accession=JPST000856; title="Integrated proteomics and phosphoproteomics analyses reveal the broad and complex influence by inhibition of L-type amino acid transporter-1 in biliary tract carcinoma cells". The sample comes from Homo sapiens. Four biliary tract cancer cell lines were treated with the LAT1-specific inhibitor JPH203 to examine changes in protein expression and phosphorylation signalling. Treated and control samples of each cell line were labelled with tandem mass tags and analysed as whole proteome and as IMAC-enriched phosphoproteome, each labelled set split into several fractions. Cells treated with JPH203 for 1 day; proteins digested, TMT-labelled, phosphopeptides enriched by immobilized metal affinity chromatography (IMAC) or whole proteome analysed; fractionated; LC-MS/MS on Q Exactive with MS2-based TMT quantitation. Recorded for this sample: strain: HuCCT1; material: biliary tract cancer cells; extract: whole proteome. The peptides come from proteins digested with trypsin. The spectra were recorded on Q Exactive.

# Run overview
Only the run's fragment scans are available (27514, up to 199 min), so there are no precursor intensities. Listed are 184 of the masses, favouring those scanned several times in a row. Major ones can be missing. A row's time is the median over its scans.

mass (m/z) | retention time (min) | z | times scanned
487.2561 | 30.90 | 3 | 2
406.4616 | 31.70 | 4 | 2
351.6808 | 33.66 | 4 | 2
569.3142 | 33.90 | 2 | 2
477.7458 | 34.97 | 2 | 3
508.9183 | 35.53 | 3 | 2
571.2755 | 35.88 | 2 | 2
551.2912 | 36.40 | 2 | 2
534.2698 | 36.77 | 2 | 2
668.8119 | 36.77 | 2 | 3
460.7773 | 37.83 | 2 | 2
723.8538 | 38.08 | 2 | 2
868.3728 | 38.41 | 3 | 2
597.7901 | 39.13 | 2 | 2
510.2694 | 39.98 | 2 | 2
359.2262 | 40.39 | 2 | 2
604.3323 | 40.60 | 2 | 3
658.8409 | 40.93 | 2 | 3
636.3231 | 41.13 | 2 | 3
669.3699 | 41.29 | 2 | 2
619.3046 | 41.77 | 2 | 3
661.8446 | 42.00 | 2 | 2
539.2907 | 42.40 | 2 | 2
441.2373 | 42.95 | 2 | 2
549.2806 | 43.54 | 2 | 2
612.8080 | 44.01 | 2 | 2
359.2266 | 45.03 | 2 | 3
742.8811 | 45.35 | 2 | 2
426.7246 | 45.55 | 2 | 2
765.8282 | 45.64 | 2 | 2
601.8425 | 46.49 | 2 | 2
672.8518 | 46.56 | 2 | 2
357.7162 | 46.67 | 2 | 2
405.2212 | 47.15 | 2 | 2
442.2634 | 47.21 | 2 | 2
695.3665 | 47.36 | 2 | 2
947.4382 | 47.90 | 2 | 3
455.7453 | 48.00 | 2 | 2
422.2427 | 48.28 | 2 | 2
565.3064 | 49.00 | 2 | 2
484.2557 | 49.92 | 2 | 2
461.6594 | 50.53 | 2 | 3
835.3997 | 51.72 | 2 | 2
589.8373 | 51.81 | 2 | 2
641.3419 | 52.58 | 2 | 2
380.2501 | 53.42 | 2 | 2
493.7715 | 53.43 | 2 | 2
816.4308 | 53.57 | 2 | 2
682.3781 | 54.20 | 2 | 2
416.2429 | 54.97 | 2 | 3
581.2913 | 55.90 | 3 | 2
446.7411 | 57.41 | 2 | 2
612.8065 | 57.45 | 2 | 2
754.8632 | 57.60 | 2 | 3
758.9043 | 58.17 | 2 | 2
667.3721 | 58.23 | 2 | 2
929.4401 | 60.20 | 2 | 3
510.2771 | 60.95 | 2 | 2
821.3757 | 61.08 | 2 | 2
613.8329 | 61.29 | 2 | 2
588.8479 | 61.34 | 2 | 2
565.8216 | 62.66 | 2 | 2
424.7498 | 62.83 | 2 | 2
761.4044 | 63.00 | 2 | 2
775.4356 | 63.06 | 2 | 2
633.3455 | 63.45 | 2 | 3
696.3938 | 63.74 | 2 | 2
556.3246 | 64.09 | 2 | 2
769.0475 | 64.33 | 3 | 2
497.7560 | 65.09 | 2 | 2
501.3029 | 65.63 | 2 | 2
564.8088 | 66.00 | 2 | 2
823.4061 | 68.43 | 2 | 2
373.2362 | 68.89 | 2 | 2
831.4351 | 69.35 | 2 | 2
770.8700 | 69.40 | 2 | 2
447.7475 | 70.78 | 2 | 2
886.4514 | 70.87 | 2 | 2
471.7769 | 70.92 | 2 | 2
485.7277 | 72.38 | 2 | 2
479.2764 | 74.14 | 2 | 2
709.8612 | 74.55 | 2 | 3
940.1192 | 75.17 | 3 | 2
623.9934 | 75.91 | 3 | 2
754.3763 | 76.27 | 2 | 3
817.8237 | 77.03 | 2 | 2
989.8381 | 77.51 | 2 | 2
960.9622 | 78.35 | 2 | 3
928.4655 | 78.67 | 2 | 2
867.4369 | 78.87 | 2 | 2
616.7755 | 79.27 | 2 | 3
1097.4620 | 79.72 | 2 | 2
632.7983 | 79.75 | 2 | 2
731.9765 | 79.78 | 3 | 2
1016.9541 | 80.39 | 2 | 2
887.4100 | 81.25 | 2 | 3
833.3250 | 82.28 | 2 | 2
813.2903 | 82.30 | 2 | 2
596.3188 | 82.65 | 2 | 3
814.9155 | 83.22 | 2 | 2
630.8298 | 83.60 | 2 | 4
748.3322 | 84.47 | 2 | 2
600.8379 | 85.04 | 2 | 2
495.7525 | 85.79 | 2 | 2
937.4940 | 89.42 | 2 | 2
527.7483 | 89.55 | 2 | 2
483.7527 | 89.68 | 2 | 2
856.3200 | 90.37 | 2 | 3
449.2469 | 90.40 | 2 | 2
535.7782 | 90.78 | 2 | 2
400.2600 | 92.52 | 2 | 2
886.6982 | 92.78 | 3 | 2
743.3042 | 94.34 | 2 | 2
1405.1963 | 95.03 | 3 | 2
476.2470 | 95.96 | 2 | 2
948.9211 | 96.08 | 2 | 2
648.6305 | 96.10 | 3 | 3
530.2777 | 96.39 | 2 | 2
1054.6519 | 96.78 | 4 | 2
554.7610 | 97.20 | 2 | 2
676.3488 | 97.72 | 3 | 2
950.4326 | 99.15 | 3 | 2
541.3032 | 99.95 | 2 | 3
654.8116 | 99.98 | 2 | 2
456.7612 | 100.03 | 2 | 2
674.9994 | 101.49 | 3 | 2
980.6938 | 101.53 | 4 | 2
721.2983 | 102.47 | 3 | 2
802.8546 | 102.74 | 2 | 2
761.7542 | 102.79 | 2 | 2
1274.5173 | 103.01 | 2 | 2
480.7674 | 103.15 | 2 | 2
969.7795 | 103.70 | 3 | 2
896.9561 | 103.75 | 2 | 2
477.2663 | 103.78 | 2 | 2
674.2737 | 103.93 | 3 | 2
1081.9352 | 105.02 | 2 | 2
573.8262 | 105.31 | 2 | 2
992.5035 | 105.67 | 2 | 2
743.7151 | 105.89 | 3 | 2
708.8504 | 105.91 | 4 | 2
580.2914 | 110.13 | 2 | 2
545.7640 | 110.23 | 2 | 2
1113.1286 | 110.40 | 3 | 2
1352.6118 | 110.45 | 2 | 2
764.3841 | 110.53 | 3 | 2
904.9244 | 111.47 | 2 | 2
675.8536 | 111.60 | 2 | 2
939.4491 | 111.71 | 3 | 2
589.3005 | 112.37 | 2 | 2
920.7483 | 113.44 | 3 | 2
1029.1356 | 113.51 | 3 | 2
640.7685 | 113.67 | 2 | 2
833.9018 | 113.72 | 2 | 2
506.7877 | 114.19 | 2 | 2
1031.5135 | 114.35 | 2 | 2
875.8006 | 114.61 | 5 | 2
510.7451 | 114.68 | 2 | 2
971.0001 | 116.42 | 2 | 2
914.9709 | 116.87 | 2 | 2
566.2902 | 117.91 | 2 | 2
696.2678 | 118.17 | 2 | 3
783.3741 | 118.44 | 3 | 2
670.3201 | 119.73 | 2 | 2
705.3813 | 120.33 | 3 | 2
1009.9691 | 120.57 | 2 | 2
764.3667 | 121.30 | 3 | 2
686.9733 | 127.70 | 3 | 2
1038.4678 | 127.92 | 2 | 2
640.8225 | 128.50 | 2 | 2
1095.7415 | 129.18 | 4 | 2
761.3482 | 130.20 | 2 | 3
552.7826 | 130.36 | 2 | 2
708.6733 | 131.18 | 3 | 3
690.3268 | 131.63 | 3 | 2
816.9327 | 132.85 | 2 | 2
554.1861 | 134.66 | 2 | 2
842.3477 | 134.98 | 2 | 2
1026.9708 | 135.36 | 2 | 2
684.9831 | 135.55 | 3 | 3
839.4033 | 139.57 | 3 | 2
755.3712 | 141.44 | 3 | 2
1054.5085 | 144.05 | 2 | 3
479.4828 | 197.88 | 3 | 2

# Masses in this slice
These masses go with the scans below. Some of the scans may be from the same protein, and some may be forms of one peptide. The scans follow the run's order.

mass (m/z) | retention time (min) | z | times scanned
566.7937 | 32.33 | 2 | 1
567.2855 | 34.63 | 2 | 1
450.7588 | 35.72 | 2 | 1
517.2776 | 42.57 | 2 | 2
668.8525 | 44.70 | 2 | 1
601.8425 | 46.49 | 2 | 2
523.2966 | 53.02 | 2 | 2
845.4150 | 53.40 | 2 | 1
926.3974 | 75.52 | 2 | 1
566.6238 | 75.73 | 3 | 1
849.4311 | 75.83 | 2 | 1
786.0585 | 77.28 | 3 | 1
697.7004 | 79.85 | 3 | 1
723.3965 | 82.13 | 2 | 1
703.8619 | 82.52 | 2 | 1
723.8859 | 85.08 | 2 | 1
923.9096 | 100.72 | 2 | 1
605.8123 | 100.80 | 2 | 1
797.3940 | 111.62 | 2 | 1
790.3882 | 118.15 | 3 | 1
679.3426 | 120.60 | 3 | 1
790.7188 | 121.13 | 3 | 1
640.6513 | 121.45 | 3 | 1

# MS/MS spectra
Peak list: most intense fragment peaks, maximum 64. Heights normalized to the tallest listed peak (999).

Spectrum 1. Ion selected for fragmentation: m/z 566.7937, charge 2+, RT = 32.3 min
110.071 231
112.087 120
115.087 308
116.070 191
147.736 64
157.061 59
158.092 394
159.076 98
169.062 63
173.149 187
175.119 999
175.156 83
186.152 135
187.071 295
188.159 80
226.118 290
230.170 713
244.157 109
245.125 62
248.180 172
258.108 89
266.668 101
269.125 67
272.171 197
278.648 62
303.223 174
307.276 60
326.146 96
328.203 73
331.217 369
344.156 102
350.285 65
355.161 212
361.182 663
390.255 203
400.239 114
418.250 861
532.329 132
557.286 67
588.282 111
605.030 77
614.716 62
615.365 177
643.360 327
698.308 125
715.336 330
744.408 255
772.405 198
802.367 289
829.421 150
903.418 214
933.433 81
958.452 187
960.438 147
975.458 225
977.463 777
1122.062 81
Proposed sequence: (tmt)-TSPQEGER (confident, 99%)
Labelled peaks:
immonium R-NH3 112.087
y1-NH3 158.092
internal EG-CO 159.076
internal EG-H2O 169.062
y1 175.119
internal EG 187.071
internal PQ 226.118
tag ion 230.170
internal QE 258.108
a1 303.223
b1 331.217
y3-NH3 344.156
internal PQE 355.161
y3 361.182
a2 390.255
b2-H2O 400.239
b2 418.250
a4 615.365
b4 643.360
y6-NH3 698.308
y6 715.336
a5 744.408
b5 772.405
y7 802.367
b6 829.421

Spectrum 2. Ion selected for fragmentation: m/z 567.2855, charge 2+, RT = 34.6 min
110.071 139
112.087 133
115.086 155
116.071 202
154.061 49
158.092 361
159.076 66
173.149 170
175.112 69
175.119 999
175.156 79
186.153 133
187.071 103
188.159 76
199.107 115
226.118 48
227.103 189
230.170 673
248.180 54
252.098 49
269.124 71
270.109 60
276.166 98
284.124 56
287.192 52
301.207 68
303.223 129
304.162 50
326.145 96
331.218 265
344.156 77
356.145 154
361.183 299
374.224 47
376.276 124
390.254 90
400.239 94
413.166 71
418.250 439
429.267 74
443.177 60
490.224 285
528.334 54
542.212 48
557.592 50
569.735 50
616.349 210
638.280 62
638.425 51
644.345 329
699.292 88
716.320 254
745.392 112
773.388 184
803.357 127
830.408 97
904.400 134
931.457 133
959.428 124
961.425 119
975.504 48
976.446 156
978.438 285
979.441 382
Compared with scan 1, this peptide measures about 0.98 Da heavier. Recurring here: scan 1's b1, b2, y1 and y3. Moved by the same mass: scan 1's b4 to 644.345, b5 to 773.388, b6 to 830.408, y6 to 716.320, y7 to 803.357.
Proposed sequence: (tmt)-TSPQ(deam)EGER (fairly confident, 95%)
Labelled peaks:
immonium R-NH3 112.087
y1-NH3 158.092
internal EG-CO 159.076
y1 175.119
internal EG 187.071
internal PQ(deam)-CO 199.107
internal PQ(deam) 227.103
tag ion 230.170
a1 303.223
y2 304.162
b1 331.218
y3-NH3 344.156
internal PQ(deam)E 356.145
y3 361.183
a2 390.254
b2-H2O 400.239
internal PQ(deam)EG 413.166
b2 418.250
internal SPQ(deam)E 443.177
y4 490.224
internal PQ(deam)EGE 542.212
a4 616.349
b4 644.345
y6-NH3 699.292
y6 716.320
a5 745.392
b5 773.388
y7 803.357
b6 830.408

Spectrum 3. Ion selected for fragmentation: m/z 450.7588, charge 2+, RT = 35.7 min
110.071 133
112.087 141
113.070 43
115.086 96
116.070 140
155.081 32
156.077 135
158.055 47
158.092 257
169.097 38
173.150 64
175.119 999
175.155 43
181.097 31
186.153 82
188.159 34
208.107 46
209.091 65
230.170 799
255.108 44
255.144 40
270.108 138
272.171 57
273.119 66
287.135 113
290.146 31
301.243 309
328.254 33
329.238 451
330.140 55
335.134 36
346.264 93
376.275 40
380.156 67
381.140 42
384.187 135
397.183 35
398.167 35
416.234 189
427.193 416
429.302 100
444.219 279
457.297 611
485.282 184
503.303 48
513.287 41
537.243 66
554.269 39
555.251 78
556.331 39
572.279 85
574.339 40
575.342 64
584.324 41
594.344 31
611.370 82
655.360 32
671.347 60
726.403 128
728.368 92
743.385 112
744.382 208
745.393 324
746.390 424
Proposed sequence: (tmt)-EGPAAAR (tentative, 50%); else (tmt)-AN(deam)PAAAR (doubtful, 10%)
Labelled peaks for the first candidate:
immonium R-NH3 112.087
y1-NH3 158.092
y1 175.119
tag ion 230.170
b2 416.234
y5 485.282
b3 513.287
a4 556.331
b4 584.324
b5 655.360
b6 726.403

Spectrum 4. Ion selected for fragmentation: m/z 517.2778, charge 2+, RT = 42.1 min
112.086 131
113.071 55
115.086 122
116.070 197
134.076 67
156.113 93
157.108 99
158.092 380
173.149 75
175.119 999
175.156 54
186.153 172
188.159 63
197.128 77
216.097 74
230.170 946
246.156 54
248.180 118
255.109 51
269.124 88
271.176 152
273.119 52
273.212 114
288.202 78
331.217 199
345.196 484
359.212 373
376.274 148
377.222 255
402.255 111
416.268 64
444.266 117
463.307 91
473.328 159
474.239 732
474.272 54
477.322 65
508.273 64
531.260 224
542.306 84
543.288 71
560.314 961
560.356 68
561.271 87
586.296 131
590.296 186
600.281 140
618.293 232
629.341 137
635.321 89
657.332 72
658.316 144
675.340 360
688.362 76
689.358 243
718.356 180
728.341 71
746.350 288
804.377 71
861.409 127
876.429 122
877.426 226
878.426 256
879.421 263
Proposed sequence: (tmt)-EN(deam)GSQLR (confident, 99%)
Labelled peaks:
immonium R-NH3 112.086
y1-H2O 157.108
y1-NH3 158.092
y1 175.119
internal SQ 216.097
tag ion 230.170
internal GSQ-H2O 255.109
y2-NH3 271.176
internal GSQ 273.119
y2 288.202
a1 331.217
b1 359.212
b2 474.239
prec-H2O^2 508.273
b3 531.260
y5-H2O 542.306
y5-NH3 543.288
y5 560.314
a4 590.296
b4-H2O 600.281
b4 618.293
y6-H2O 657.332
y6-NH3 658.316
y6 675.340
a5 718.356
b5-H2O 728.341
b5 746.350

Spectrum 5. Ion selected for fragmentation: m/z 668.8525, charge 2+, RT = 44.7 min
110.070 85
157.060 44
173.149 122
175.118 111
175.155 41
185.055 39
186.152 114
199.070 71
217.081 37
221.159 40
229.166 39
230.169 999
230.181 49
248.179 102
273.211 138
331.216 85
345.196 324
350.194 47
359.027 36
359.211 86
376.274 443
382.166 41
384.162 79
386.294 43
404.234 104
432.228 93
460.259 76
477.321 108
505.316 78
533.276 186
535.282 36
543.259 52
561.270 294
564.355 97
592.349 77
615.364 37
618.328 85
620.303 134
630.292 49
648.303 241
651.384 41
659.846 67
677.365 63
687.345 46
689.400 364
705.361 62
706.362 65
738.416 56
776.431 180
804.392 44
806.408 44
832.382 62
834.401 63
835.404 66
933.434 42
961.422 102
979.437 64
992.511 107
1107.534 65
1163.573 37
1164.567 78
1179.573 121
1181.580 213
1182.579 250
Proposed sequence: (tmt)-DSESPSQ(deam)K(tmt) (confident, 99%)
Labelled peaks:
tag ion 230.169
b1 345.196
y1 376.274
a2 404.234
b2 432.228
y2 505.316
a3 533.276
b3-H2O 543.259
b3 561.270
y3 592.349
a4 620.303
b4-H2O 630.292
b4 648.303
prec-H2O^2 659.846
y4 689.400
y5 776.431
a6 804.392
b6 832.382
a7 933.434
b7 961.422
y7 992.511

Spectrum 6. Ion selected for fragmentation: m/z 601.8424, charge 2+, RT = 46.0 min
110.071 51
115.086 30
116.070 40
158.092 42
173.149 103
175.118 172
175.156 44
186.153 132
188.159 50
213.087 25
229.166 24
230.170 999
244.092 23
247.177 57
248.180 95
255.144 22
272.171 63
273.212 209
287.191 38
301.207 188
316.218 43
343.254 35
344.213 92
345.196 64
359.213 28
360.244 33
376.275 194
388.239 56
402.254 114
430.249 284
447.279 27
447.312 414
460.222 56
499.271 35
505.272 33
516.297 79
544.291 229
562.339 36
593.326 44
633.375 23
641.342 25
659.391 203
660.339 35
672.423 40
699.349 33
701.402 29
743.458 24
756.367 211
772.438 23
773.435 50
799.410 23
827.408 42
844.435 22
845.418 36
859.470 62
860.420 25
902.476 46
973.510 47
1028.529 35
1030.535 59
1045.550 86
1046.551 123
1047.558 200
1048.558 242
Proposed sequence: (tmt)-AQ(deam)NPDAK(tmt) (confident, 99%)
Labelled peaks:
tag ion 230.170
a1 273.212
b1 301.207
y1 376.275
a2 402.254
b2 430.249
y2 447.312
a3 516.297
b3 544.291
y3 562.339
prec-NH3^2 593.326
b4 641.342
y4 659.391
b5 756.367
y5 773.435
a6 799.410
b6 827.408
y6 902.476

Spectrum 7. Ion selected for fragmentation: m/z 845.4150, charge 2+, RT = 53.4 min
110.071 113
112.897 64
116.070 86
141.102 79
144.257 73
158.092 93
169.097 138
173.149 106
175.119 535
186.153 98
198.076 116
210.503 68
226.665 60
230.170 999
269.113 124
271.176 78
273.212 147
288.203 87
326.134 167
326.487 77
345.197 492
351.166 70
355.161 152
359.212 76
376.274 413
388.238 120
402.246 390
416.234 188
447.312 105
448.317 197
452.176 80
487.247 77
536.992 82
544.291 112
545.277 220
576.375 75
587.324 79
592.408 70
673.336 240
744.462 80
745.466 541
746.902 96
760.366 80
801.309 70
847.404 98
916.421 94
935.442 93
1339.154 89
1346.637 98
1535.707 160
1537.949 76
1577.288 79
Proposed sequence: (tmt)-DAQ(deam)QSSSPAADNLR (leaning, 80%); else (tmt)-DAQQ(deam)SSSPAADNLR (doubtful, 15%)
Labelled peaks for the first candidate:
y1-NH3 158.092
y1 175.119
tag ion 230.170
y2-NH3 271.176
y2 288.203
b1 345.197
internal PAAD 355.161
a2 388.238
y3 402.246
b2 416.234
b3 545.277
b4 673.336
b5 760.366
b6 847.404
b7-H2O 916.421

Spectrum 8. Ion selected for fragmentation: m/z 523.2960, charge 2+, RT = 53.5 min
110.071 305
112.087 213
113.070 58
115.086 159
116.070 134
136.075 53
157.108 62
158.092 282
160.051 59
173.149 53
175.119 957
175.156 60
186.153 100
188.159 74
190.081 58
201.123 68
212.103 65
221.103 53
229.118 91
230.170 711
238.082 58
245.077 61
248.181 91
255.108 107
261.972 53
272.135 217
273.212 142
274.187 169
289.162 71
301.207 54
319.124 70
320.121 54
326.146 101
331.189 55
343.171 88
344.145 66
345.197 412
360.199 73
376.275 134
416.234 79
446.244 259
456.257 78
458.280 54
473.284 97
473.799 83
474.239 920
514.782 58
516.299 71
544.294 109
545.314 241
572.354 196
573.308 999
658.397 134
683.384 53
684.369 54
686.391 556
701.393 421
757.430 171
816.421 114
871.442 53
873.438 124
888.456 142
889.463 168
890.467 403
Proposed sequence: (tmt)-DEVLANR (confident, 99%)
Labelled peaks:
immonium R-NH3 112.087
y1-H2O 157.108
y1-NH3 158.092
y1 175.119
internal EV-CO 201.123
internal EV 229.118
tag ion 230.170
y2-NH3 272.135
y2 289.162
y3-NH3 343.171
b1 345.197
y3 360.199
a2 446.244
y4-NH3 456.257
y4 473.284
b2 474.239
prec-NH3^2 514.782
a3 545.314
y5 572.354
b3 573.308
a4 658.397
y6-H2O 683.384
y6-NH3 684.369
b4 686.391
y6 701.393
b5 757.430

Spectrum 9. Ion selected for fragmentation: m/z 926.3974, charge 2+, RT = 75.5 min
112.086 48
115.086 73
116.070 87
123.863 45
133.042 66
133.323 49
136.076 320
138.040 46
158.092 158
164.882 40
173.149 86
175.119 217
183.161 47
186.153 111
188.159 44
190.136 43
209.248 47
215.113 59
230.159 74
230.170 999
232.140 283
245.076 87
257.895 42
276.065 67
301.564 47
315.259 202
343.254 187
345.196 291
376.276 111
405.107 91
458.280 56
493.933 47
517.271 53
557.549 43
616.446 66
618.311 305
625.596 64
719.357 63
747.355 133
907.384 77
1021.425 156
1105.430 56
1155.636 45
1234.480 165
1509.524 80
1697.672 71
Proposed sequence: (tmt)-IC(cam)DEC(cam)NYGSYQ(deam)GR (fairly confident, 95%)
Labelled peaks:
immonium R-NH3 112.086
immonium C(cam) 133.042
immonium Y 136.076
y1-NH3 158.092
y1 175.119
y2-NH3 215.113
tag ion 230.170
y2 232.140
internal DE 245.076
internal C(cam)D 276.065
a1 315.259
b1 343.254
internal C(cam)DE 405.107
b3 618.311
a4 719.357
b4 747.355
b5 907.384
b6 1021.425
y9 1105.430
y10 1234.480
y12 1509.524

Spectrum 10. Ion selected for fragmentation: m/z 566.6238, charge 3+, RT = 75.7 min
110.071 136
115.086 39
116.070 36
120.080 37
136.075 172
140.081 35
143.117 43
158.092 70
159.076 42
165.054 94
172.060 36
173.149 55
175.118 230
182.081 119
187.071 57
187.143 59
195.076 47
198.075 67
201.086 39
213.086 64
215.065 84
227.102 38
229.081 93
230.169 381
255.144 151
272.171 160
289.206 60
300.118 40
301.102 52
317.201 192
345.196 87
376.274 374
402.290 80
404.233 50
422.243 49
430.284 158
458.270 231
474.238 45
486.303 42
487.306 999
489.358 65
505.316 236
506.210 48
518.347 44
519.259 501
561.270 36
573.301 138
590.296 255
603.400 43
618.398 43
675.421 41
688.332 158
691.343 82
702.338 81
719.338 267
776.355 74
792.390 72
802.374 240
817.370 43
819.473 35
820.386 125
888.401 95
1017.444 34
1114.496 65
Proposed sequence: (tmt)-SLGPPQ(deam)GEEDSVPR (confident, 99%)
Labelled peaks:
y1-NH3 158.092
y1 175.118
tag ion 230.169
y2-NH3 255.144
y2 272.171
a1 289.206
b1 317.201
a2 402.290
b2 430.284
y4 458.270
b3 487.306
y5 573.301
y6 702.338
y8 888.401
y9 1017.444
y10 1114.496

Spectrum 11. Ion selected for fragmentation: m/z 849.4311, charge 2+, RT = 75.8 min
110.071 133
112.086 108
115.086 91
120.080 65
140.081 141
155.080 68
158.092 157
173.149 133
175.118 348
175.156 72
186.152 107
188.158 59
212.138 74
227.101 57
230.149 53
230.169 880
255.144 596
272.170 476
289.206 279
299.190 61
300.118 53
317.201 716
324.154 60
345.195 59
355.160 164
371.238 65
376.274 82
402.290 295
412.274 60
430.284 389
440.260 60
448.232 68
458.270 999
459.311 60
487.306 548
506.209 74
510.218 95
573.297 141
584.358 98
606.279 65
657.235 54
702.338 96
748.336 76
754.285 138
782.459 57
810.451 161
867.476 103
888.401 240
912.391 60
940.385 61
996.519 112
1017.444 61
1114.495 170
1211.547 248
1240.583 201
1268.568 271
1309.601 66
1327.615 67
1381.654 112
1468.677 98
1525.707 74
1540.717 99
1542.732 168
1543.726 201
The same neutral mass as scan 10, in a different charge state and at about the same time. The peaks in common include that scan's y1, y2, y4, y5, y6, y8, y9 and y10.
Proposed sequence: (tmt)-SLGPPQ(deam)GEEDSVPR (confident, 99%)
Labelled peaks:
immonium R-NH3 112.086
internal GP 155.080
y1-NH3 158.092
y1 175.118
internal PQ(deam) 227.101
tag ion 230.169
y2-NH3 255.144
y2 272.170
a1 289.206
b1 317.201
internal PPQ(deam) 324.154
y3 371.238
a2 402.290
b2-H2O 412.274
b2 430.284
y4-H2O 440.260
y4 458.270
a3 459.311
b3 487.306
internal PPQ(deam)GE 510.218
y5 573.297
b4 584.358
y11^2 606.279
internal PQ(deam)GEED 657.235
y6 702.338
a6 782.459
b6 810.451
b7 867.476
y8 888.401
b8 996.519
y9 1017.444
y10 1114.495
y11 1211.547
b10 1240.583
y12 1268.568
b11-H2O 1309.601
b11 1327.615
y13 1381.654

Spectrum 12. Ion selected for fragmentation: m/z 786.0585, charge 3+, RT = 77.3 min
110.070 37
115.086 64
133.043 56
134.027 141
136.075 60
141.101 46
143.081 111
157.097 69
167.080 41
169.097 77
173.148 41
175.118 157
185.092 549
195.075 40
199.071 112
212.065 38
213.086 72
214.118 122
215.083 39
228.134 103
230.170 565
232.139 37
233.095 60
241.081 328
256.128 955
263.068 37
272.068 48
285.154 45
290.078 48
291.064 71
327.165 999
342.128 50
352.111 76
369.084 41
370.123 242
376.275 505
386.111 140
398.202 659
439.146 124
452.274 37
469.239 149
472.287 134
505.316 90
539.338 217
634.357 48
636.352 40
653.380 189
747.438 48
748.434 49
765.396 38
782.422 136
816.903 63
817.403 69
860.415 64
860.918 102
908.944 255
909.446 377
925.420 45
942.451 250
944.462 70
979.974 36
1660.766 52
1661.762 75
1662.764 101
Proposed sequence: (ac)-AAAAAAAPSGGGGGGEEERLEEK(tmt) (confident, 99%)
Labelled peaks:
internal AA-CO 115.086
internal AP-CO 141.101
internal AA 143.081
a2 157.097
b2-H2O 167.080
internal AP 169.097
b2 185.092
internal AAA 214.118
a3 228.134
tag ion 230.170
b3 256.128
internal AAAA 285.154
b4 327.165
y1 376.275
b5 398.202
y5^2 452.274
b6 469.239
y2 505.316
y3 634.357
y4 747.438
y14^2 816.903
y14^2 13C 817.403
y15^2 860.415
y15^2 13C 860.918
y16^2 908.944
y16^2 13C 909.446
y17^2 944.462
y18^2 979.974

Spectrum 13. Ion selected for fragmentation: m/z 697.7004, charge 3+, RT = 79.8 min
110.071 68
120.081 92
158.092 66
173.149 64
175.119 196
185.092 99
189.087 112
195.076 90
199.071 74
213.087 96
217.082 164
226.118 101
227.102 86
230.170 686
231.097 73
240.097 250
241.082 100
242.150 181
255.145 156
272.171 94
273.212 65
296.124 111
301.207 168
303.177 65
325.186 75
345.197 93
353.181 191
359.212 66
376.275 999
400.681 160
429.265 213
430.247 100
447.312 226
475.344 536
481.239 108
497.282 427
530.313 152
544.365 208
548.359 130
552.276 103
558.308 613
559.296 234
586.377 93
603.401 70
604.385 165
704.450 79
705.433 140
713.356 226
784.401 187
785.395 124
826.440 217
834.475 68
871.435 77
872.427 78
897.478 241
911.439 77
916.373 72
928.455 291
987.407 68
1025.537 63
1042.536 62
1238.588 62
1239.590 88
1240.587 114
Proposed sequence: (tmt)-AQEPESGLSEETQ(deam)VK(tmt) (fairly confident, 95%)
Labelled peaks:
tag ion 230.170
a1 273.212
b1 301.207
y1 376.275
b2 429.265
y2 475.344
a3 530.313
b3 558.308
y3-H2O 586.377
y3 604.385
y4 705.433
b5 784.401
y5 834.475
b6 871.435
b7 928.455
b10-NH3 1240.587

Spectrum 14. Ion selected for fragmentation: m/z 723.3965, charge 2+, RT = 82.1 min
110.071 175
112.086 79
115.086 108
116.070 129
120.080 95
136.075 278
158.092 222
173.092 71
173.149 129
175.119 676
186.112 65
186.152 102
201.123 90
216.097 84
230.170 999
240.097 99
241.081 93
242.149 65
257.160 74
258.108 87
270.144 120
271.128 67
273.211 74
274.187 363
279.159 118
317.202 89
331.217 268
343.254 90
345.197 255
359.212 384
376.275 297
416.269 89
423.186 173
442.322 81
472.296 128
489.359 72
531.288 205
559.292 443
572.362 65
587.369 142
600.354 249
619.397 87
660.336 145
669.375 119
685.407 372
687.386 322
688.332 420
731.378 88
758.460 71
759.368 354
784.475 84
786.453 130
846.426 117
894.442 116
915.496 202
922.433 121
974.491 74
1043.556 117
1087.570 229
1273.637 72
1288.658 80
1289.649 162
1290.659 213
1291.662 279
Proposed sequence: (tmt)-ELQSVEQEVR (confident, 99%)
Labelled peaks:
immonium R-NH3 112.086
y1-NH3 158.092
y1 175.119
tag ion 230.170
y2-NH3 257.160
y2 274.187
a1 331.217
b1 359.212
b2 472.296
y4 531.288
a3 572.362
b3 600.354
y5 660.336
b4-H2O 669.375
b4 687.386
a5 758.460
b5 786.453
y7 846.426
b6 915.496
y8 974.491
b7 1043.556
y9 1087.570

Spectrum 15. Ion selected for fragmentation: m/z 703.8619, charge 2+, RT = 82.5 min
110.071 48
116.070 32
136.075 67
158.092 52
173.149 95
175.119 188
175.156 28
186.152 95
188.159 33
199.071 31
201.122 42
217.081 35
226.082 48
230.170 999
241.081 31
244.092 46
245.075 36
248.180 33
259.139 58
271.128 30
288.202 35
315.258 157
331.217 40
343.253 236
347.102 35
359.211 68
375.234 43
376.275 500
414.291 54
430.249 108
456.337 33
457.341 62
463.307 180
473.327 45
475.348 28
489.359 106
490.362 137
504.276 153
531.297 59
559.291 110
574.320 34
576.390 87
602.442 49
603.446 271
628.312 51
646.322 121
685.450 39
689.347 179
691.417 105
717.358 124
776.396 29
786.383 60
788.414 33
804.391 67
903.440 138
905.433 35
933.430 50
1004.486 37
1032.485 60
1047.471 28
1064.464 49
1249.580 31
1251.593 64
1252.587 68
Proposed sequence: (tmt)-LAC(cam)DVDQ(deam)VTR (confident, 99%)
Labelled peaks:
y1-NH3 158.092
y1 175.119
tag ion 230.170
y2-NH3 259.139
a1 315.258
b1 343.253
internal AC(cam)D 347.102
y3 375.234
b2 414.291
y4 504.276
b3 574.320
b4 689.347
b5 788.414
b6 903.440
a7 1004.486
b7 1032.485
y9 1064.464

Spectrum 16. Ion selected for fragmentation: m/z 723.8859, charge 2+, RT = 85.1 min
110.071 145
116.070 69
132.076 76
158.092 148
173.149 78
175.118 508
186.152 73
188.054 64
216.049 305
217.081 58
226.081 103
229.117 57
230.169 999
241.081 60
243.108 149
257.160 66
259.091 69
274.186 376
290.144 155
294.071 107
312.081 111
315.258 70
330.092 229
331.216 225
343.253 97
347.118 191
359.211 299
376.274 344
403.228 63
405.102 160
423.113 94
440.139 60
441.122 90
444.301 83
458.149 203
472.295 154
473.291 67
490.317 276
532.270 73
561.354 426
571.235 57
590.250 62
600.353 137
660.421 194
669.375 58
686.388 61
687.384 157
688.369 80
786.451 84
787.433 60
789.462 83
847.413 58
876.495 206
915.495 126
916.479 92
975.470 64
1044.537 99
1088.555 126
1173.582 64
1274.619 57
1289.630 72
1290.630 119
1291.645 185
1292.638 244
Against scan 14, the neutral mass is about 0.98 Da heavier. Shared peaks include that scan's b1, b2, b3, b4, b5, b6, y1 and y2. Moved by the same mass: scan 14's b7 to 1044.537, y4 to 532.270, y7 to 847.413, y8 to 975.470, y9 to 1088.555.
Proposed sequence: (tmt)-ELQSVEQ(deam)EVR (confident, 99%)
Labelled peaks:
y1-NH3 158.092
y1 175.118
tag ion 230.169
y2-NH3 257.160
y2 274.186
a1 331.216
b1 359.211
y3 403.228
a2 444.301
b2 472.295
y4 532.270
b3 600.353
b4-H2O 669.375
b4 687.384
b5 786.451
y7 847.413
b6 915.495
y8 975.470
b7 1044.537
y9 1088.555
b8 1173.582

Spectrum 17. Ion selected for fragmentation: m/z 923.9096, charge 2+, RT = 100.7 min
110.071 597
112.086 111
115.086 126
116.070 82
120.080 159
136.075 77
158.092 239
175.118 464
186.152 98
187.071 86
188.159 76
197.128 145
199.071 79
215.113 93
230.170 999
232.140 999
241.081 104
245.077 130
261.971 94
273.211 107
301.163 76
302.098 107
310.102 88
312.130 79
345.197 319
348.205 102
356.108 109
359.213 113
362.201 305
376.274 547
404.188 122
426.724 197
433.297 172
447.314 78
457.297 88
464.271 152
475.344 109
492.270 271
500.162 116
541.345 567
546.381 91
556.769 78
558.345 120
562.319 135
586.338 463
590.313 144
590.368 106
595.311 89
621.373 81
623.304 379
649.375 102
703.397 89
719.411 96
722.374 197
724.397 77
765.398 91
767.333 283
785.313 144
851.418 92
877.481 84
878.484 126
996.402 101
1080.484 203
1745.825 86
Proposed sequence: (tmt)-DFMVQ(deam)GGDFSEGN(deam)GR (confident, 99%)
Labelled peaks:
immonium R-NH3 112.086
immonium F 120.080
y1-NH3 158.092
y1 175.118
y2-NH3 215.113
tag ion 230.170
y2 232.140
internal EGN(deam) 302.098
b1 345.197
y4 404.188
a2 464.271
b2 492.270
a3 595.311
b3 623.304
b4 722.374
y7 767.333
b5 851.418
y10 996.402
b8 1080.484

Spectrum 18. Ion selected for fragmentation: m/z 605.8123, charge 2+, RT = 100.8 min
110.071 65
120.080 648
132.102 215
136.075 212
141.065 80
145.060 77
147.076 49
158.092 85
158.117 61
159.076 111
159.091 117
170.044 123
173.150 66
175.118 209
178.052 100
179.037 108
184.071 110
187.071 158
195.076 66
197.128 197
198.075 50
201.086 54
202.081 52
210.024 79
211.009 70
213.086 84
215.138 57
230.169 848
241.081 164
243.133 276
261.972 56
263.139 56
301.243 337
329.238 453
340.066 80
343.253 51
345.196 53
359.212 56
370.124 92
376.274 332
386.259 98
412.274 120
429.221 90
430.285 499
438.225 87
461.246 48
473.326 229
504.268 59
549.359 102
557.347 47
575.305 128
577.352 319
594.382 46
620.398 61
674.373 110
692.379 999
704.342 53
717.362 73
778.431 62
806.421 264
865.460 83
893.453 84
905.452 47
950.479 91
Proposed sequence: (tmt)-VTFDNSGEL (confident, 99%)
Labelled peaks:
immonium F 120.080
y1 132.102
internal SG 145.060
internal GE-CO 159.076
internal NS-H2O 184.071
internal GE 187.071
internal NS 202.081
tag ion 230.169
y2-H2O 243.133
a1 301.243
b1 329.238
b2-H2O 412.274
b2 430.285
a3 549.359
b3 577.352
b4-H2O 674.373
b4 692.379
a5 778.431
b5 806.421
a6 865.460
b6 893.453
b7 950.479

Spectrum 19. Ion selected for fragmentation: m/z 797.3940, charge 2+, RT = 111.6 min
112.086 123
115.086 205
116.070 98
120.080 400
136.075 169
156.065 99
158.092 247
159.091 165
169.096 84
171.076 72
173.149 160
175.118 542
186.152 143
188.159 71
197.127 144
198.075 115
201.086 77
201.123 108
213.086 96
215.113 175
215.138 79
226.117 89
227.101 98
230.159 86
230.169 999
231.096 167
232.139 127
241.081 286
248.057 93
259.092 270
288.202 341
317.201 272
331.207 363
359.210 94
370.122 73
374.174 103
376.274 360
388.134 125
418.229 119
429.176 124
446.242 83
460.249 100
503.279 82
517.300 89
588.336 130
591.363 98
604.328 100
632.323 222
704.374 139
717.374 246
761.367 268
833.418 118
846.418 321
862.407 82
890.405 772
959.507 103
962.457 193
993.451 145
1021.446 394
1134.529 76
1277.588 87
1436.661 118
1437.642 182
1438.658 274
Proposed sequence: (tmt)-SWEEQ(deam)MIEVGR (confident, 99%)
Labelled peaks:
immonium R-NH3 112.086
y1-NH3 158.092
immonium W 159.091
y1 175.118
y2-NH3 215.113
tag ion 230.169
y2 232.139
b1 317.201
y3 331.207
internal EEQ(deam)-H2O 370.122
internal Q(deam)MI 374.174
internal EEQ(deam) 388.134
y4 460.249
b2 503.279
a3 604.328
b3 632.323
y6 704.374
b4 761.367
y7 833.418
a5 862.407
b5 890.405
y8 962.457
a6 993.451
b6 1021.446
b7 1134.529
y10 1277.588

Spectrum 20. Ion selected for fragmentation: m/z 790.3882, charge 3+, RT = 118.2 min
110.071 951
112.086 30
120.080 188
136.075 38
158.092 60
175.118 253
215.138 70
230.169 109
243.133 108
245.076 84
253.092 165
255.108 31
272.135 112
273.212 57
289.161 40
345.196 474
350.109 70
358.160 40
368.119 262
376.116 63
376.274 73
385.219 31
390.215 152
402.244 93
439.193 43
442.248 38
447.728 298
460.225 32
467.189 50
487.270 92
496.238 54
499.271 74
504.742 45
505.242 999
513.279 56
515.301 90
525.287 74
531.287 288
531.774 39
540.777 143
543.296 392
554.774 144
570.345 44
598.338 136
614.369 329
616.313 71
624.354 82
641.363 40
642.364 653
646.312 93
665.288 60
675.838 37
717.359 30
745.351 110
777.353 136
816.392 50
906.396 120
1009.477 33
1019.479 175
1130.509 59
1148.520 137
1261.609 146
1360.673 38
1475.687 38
Proposed sequence: (tmt)-DPTVHDDVLELEMDELNR (confident, 99%)
Labelled peaks:
immonium H 110.071
immonium R-NH3 112.086
y1-NH3 158.092
y1 175.118
internal LE-CO 215.138
tag ion 230.169
internal LE 243.133
internal DE 245.076
internal HD 253.092
y2-NH3 272.135
y2 289.161
b1 345.196
internal DEL 358.160
internal HDD 368.119
internal EMD 376.116
y3-NH3 385.219
b5^2 390.215
y3 402.244
b2 442.248
b6^2 447.728
internal VHDD 467.189
b7-H2O^2 496.238
b7^2 505.242
y4-H2O 513.279
a3 515.301
b3-H2O 525.287
y4 531.287
b3 543.296
b8^2 554.774
a4 614.369
b4-H2O 624.354
b4 642.364
y5 646.312
internal PTVHDD 665.288
b10^2 675.838
y6 777.353
y7 906.396
b7 1009.477
y8 1019.479
y9-H2O 1130.509
y9 1148.520
y10 1261.609
y11 1360.673
y12 1475.687

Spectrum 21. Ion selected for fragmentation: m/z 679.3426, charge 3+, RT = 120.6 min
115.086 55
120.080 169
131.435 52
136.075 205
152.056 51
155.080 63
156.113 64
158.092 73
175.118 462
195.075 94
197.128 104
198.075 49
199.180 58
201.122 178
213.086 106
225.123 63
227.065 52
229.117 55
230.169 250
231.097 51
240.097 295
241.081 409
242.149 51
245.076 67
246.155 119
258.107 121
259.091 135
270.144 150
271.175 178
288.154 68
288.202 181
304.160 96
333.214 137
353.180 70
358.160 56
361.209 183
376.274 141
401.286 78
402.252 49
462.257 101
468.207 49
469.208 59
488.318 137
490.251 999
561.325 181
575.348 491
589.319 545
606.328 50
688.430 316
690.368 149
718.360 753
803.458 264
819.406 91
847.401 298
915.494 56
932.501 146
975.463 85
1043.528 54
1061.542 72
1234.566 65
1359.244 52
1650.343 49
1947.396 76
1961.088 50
Proposed sequence: (tmt)-MEVQ(deam)EQEEDISSLIR (confident, 99%)
Labelled peaks:
y1-NH3 158.092
y1 175.118
internal IS 201.122
internal ED-H2O 227.065
internal EV 229.117
tag ion 230.169
internal Q(deam)E-CO 231.097
internal EQ-H2O 240.097
internal Q(deam)E-H2O 241.081
internal ED 245.076
internal EQ 258.107
internal Q(deam)E 259.091
internal ISS-H2O 270.144
y2-NH3 271.175
internal ISS 288.154
y2 288.202
a1 333.214
internal EVQ(deam) 358.160
b1 361.209
y3 401.286
a2 462.257
y4 488.318
b2 490.251
a3 561.325
y5 575.348
b3 589.319
y6 688.430
a4 690.368
b4 718.360
y7 803.458
a5 819.406
b5 847.401
y8 932.501
b6 975.463
y9-H2O 1043.528
y9 1061.542

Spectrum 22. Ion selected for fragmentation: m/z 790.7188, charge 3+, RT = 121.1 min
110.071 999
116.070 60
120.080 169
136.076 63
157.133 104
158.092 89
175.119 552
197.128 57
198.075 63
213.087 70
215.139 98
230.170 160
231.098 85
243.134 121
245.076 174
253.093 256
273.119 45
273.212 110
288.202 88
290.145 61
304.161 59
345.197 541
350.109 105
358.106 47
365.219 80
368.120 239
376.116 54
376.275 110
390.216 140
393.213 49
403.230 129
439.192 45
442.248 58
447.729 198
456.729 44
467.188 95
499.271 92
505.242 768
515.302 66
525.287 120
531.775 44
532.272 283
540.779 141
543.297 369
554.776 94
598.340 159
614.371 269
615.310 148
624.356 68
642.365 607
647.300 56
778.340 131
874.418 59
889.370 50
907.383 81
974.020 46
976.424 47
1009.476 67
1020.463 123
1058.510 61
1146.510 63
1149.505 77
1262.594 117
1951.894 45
Relative to scan 20, the neutral mass is about 0.99 Da heavier. Shared peaks include scan 20's b3, b4, b5^2, b6^2, b7, b7^2, b8^2 and y1. Moved by the same mass: that scan's y2 to 290.145, y3 to 403.230, y4 to 532.272, y5 to 647.300, y6 to 778.340.
Proposed sequence: (tmt)-DPTVHDDVLELEMDELN(deam)R (confident, 99%)
Labelled peaks:
immonium H 110.071
y1-NH3 158.092
y1 175.119
internal LE-CO 215.139
tag ion 230.170
internal LE 243.134
internal DE 245.076
internal HD 253.093
y2-NH3 273.119
y2 290.145
b1 345.197
internal EMD-H2O 358.106
internal HDD 368.120
internal EMD 376.116
b5^2 390.216
y3 403.230
b2 442.248
b6^2 447.729
internal VHDD 467.188
b7^2 505.242
a3 515.302
b3-H2O 525.287
y4 532.272
b3 543.297
b8^2 554.776
a4 614.371
b4-H2O 624.356
b4 642.365
y5 647.300
y6 778.340
y7-H2O 889.370
y7 907.383
b7 1009.476
y8 1020.463
y9 1149.505
y10 1262.594

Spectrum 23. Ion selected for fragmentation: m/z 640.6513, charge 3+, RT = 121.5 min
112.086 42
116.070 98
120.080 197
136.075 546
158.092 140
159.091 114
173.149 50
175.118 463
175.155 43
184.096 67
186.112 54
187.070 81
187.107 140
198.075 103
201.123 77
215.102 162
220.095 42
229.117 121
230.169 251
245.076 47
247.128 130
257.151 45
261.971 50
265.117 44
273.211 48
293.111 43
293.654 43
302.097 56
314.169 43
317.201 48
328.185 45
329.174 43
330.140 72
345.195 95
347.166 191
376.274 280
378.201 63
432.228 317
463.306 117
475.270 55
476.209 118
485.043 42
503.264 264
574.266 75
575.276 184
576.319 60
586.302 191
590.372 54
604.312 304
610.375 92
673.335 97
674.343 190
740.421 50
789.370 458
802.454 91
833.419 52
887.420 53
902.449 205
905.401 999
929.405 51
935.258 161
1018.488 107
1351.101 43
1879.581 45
Proposed sequence: (tmt)-SDATADDLIDVVEGN(deam)R (confident, 98%)
Labelled peaks:
immonium R-NH3 112.086
y1-NH3 158.092
y1 175.118
internal DA 187.070
internal DV-CO 187.107
internal DL-CO 201.123
internal DV 215.102
internal DL 229.117
tag ion 230.169
internal ADD 302.097
internal DVV 314.169
b1 317.201
internal IDV 328.185
y3-NH3 330.140
y3 347.166
b2 432.228
a3 475.270
y4 476.209
b3 503.264
y5 575.276
a4 576.319
b4-H2O 586.302
b4 604.312
y6 674.343
y7 789.370
y8 902.449
b7 905.401
b8 1018.488

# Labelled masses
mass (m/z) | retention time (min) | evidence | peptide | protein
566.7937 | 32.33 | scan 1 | (tmt)-TSPQEGER | PRKDC
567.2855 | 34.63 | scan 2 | (tmt)-TSPQ(deam)EGER | PRKDC
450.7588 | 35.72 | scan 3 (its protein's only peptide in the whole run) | (tmt)-EGPAAAR (only a guess) | SEC16A, if the peptide is right (rests on one peptide)
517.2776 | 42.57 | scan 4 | (tmt)-EN(deam)GSQLR | ERAP1
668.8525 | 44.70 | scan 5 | (tmt)-DSESPSQ(deam)K(tmt) | TCOF1
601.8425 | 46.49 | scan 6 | (tmt)-AQ(deam)NPDAK(tmt) | TFAM
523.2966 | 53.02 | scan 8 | (tmt)-DEVLANR | PRKDC
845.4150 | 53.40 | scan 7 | (tmt)-DAQ(deam)QSSSPAADNLR (site uncertain) | UBE4A
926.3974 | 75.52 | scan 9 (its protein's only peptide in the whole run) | (tmt)-IC(cam)DEC(cam)NYGSYQ(deam)GR | PHF5A (rests on one peptide)
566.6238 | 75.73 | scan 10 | (tmt)-SLGPPQ(deam)GEEDSVPR | PRKDC
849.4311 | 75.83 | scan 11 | (tmt)-SLGPPQ(deam)GEEDSVPR | PRKDC
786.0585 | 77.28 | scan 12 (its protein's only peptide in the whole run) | (ac)-AAAAAAAPSGGGGGGEEERLEEK(tmt) | MECP2 (rests on one peptide)
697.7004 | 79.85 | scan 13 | (tmt)-AQEPESGLSEETQ(deam)VK(tmt) | PRKDC
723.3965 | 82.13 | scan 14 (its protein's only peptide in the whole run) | (tmt)-ELQSVEQEVR | TBRG4 (rests on one peptide)
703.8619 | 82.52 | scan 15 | (tmt)-LAC(cam)DVDQ(deam)VTR | PRKDC
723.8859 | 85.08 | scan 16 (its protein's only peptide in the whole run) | (tmt)-ELQSVEQ(deam)EVR | TBRG4 (rests on one peptide)
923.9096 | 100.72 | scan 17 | (tmt)-DFMVQ(deam)GGDFSEGN(deam)GR | PPIG
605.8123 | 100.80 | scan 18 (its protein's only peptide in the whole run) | (tmt)-VTFDNSGEL | ENDOD1 (rests on one peptide)
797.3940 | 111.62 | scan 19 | (tmt)-SWEEQ(deam)MIEVGR | TFAM
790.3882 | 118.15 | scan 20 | (tmt)-DPTVHDDVLELEMDELNR | PRKDC
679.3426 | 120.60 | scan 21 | (tmt)-MEVQ(deam)EQEEDISSLIR | PRKDC
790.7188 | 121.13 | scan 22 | (tmt)-DPTVHDDVLELEMDELN(deam)R | PRKDC
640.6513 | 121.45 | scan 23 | (tmt)-SDATADDLIDVVEGN(deam)R | DRG1

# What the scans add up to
- Scans 1, 2, 8, 10, 11, 13, 15, 20, 21 and 22: 7 peptides of DNA-dependent protein kinase catalytic subunit (PRKDC, P78527). These scans cover residues 972-981, 1322-1329, 2073-2090, 2107-2120, 2208-2214, 3218-3232 and 4091-4105 of its 4128 residues.
- Scans 6 and 19: 2 peptides of Transcription factor A, mitochondrial (TFAM, Q00059). These scans cover residues 70-76 and 217-227 of its 246 residues.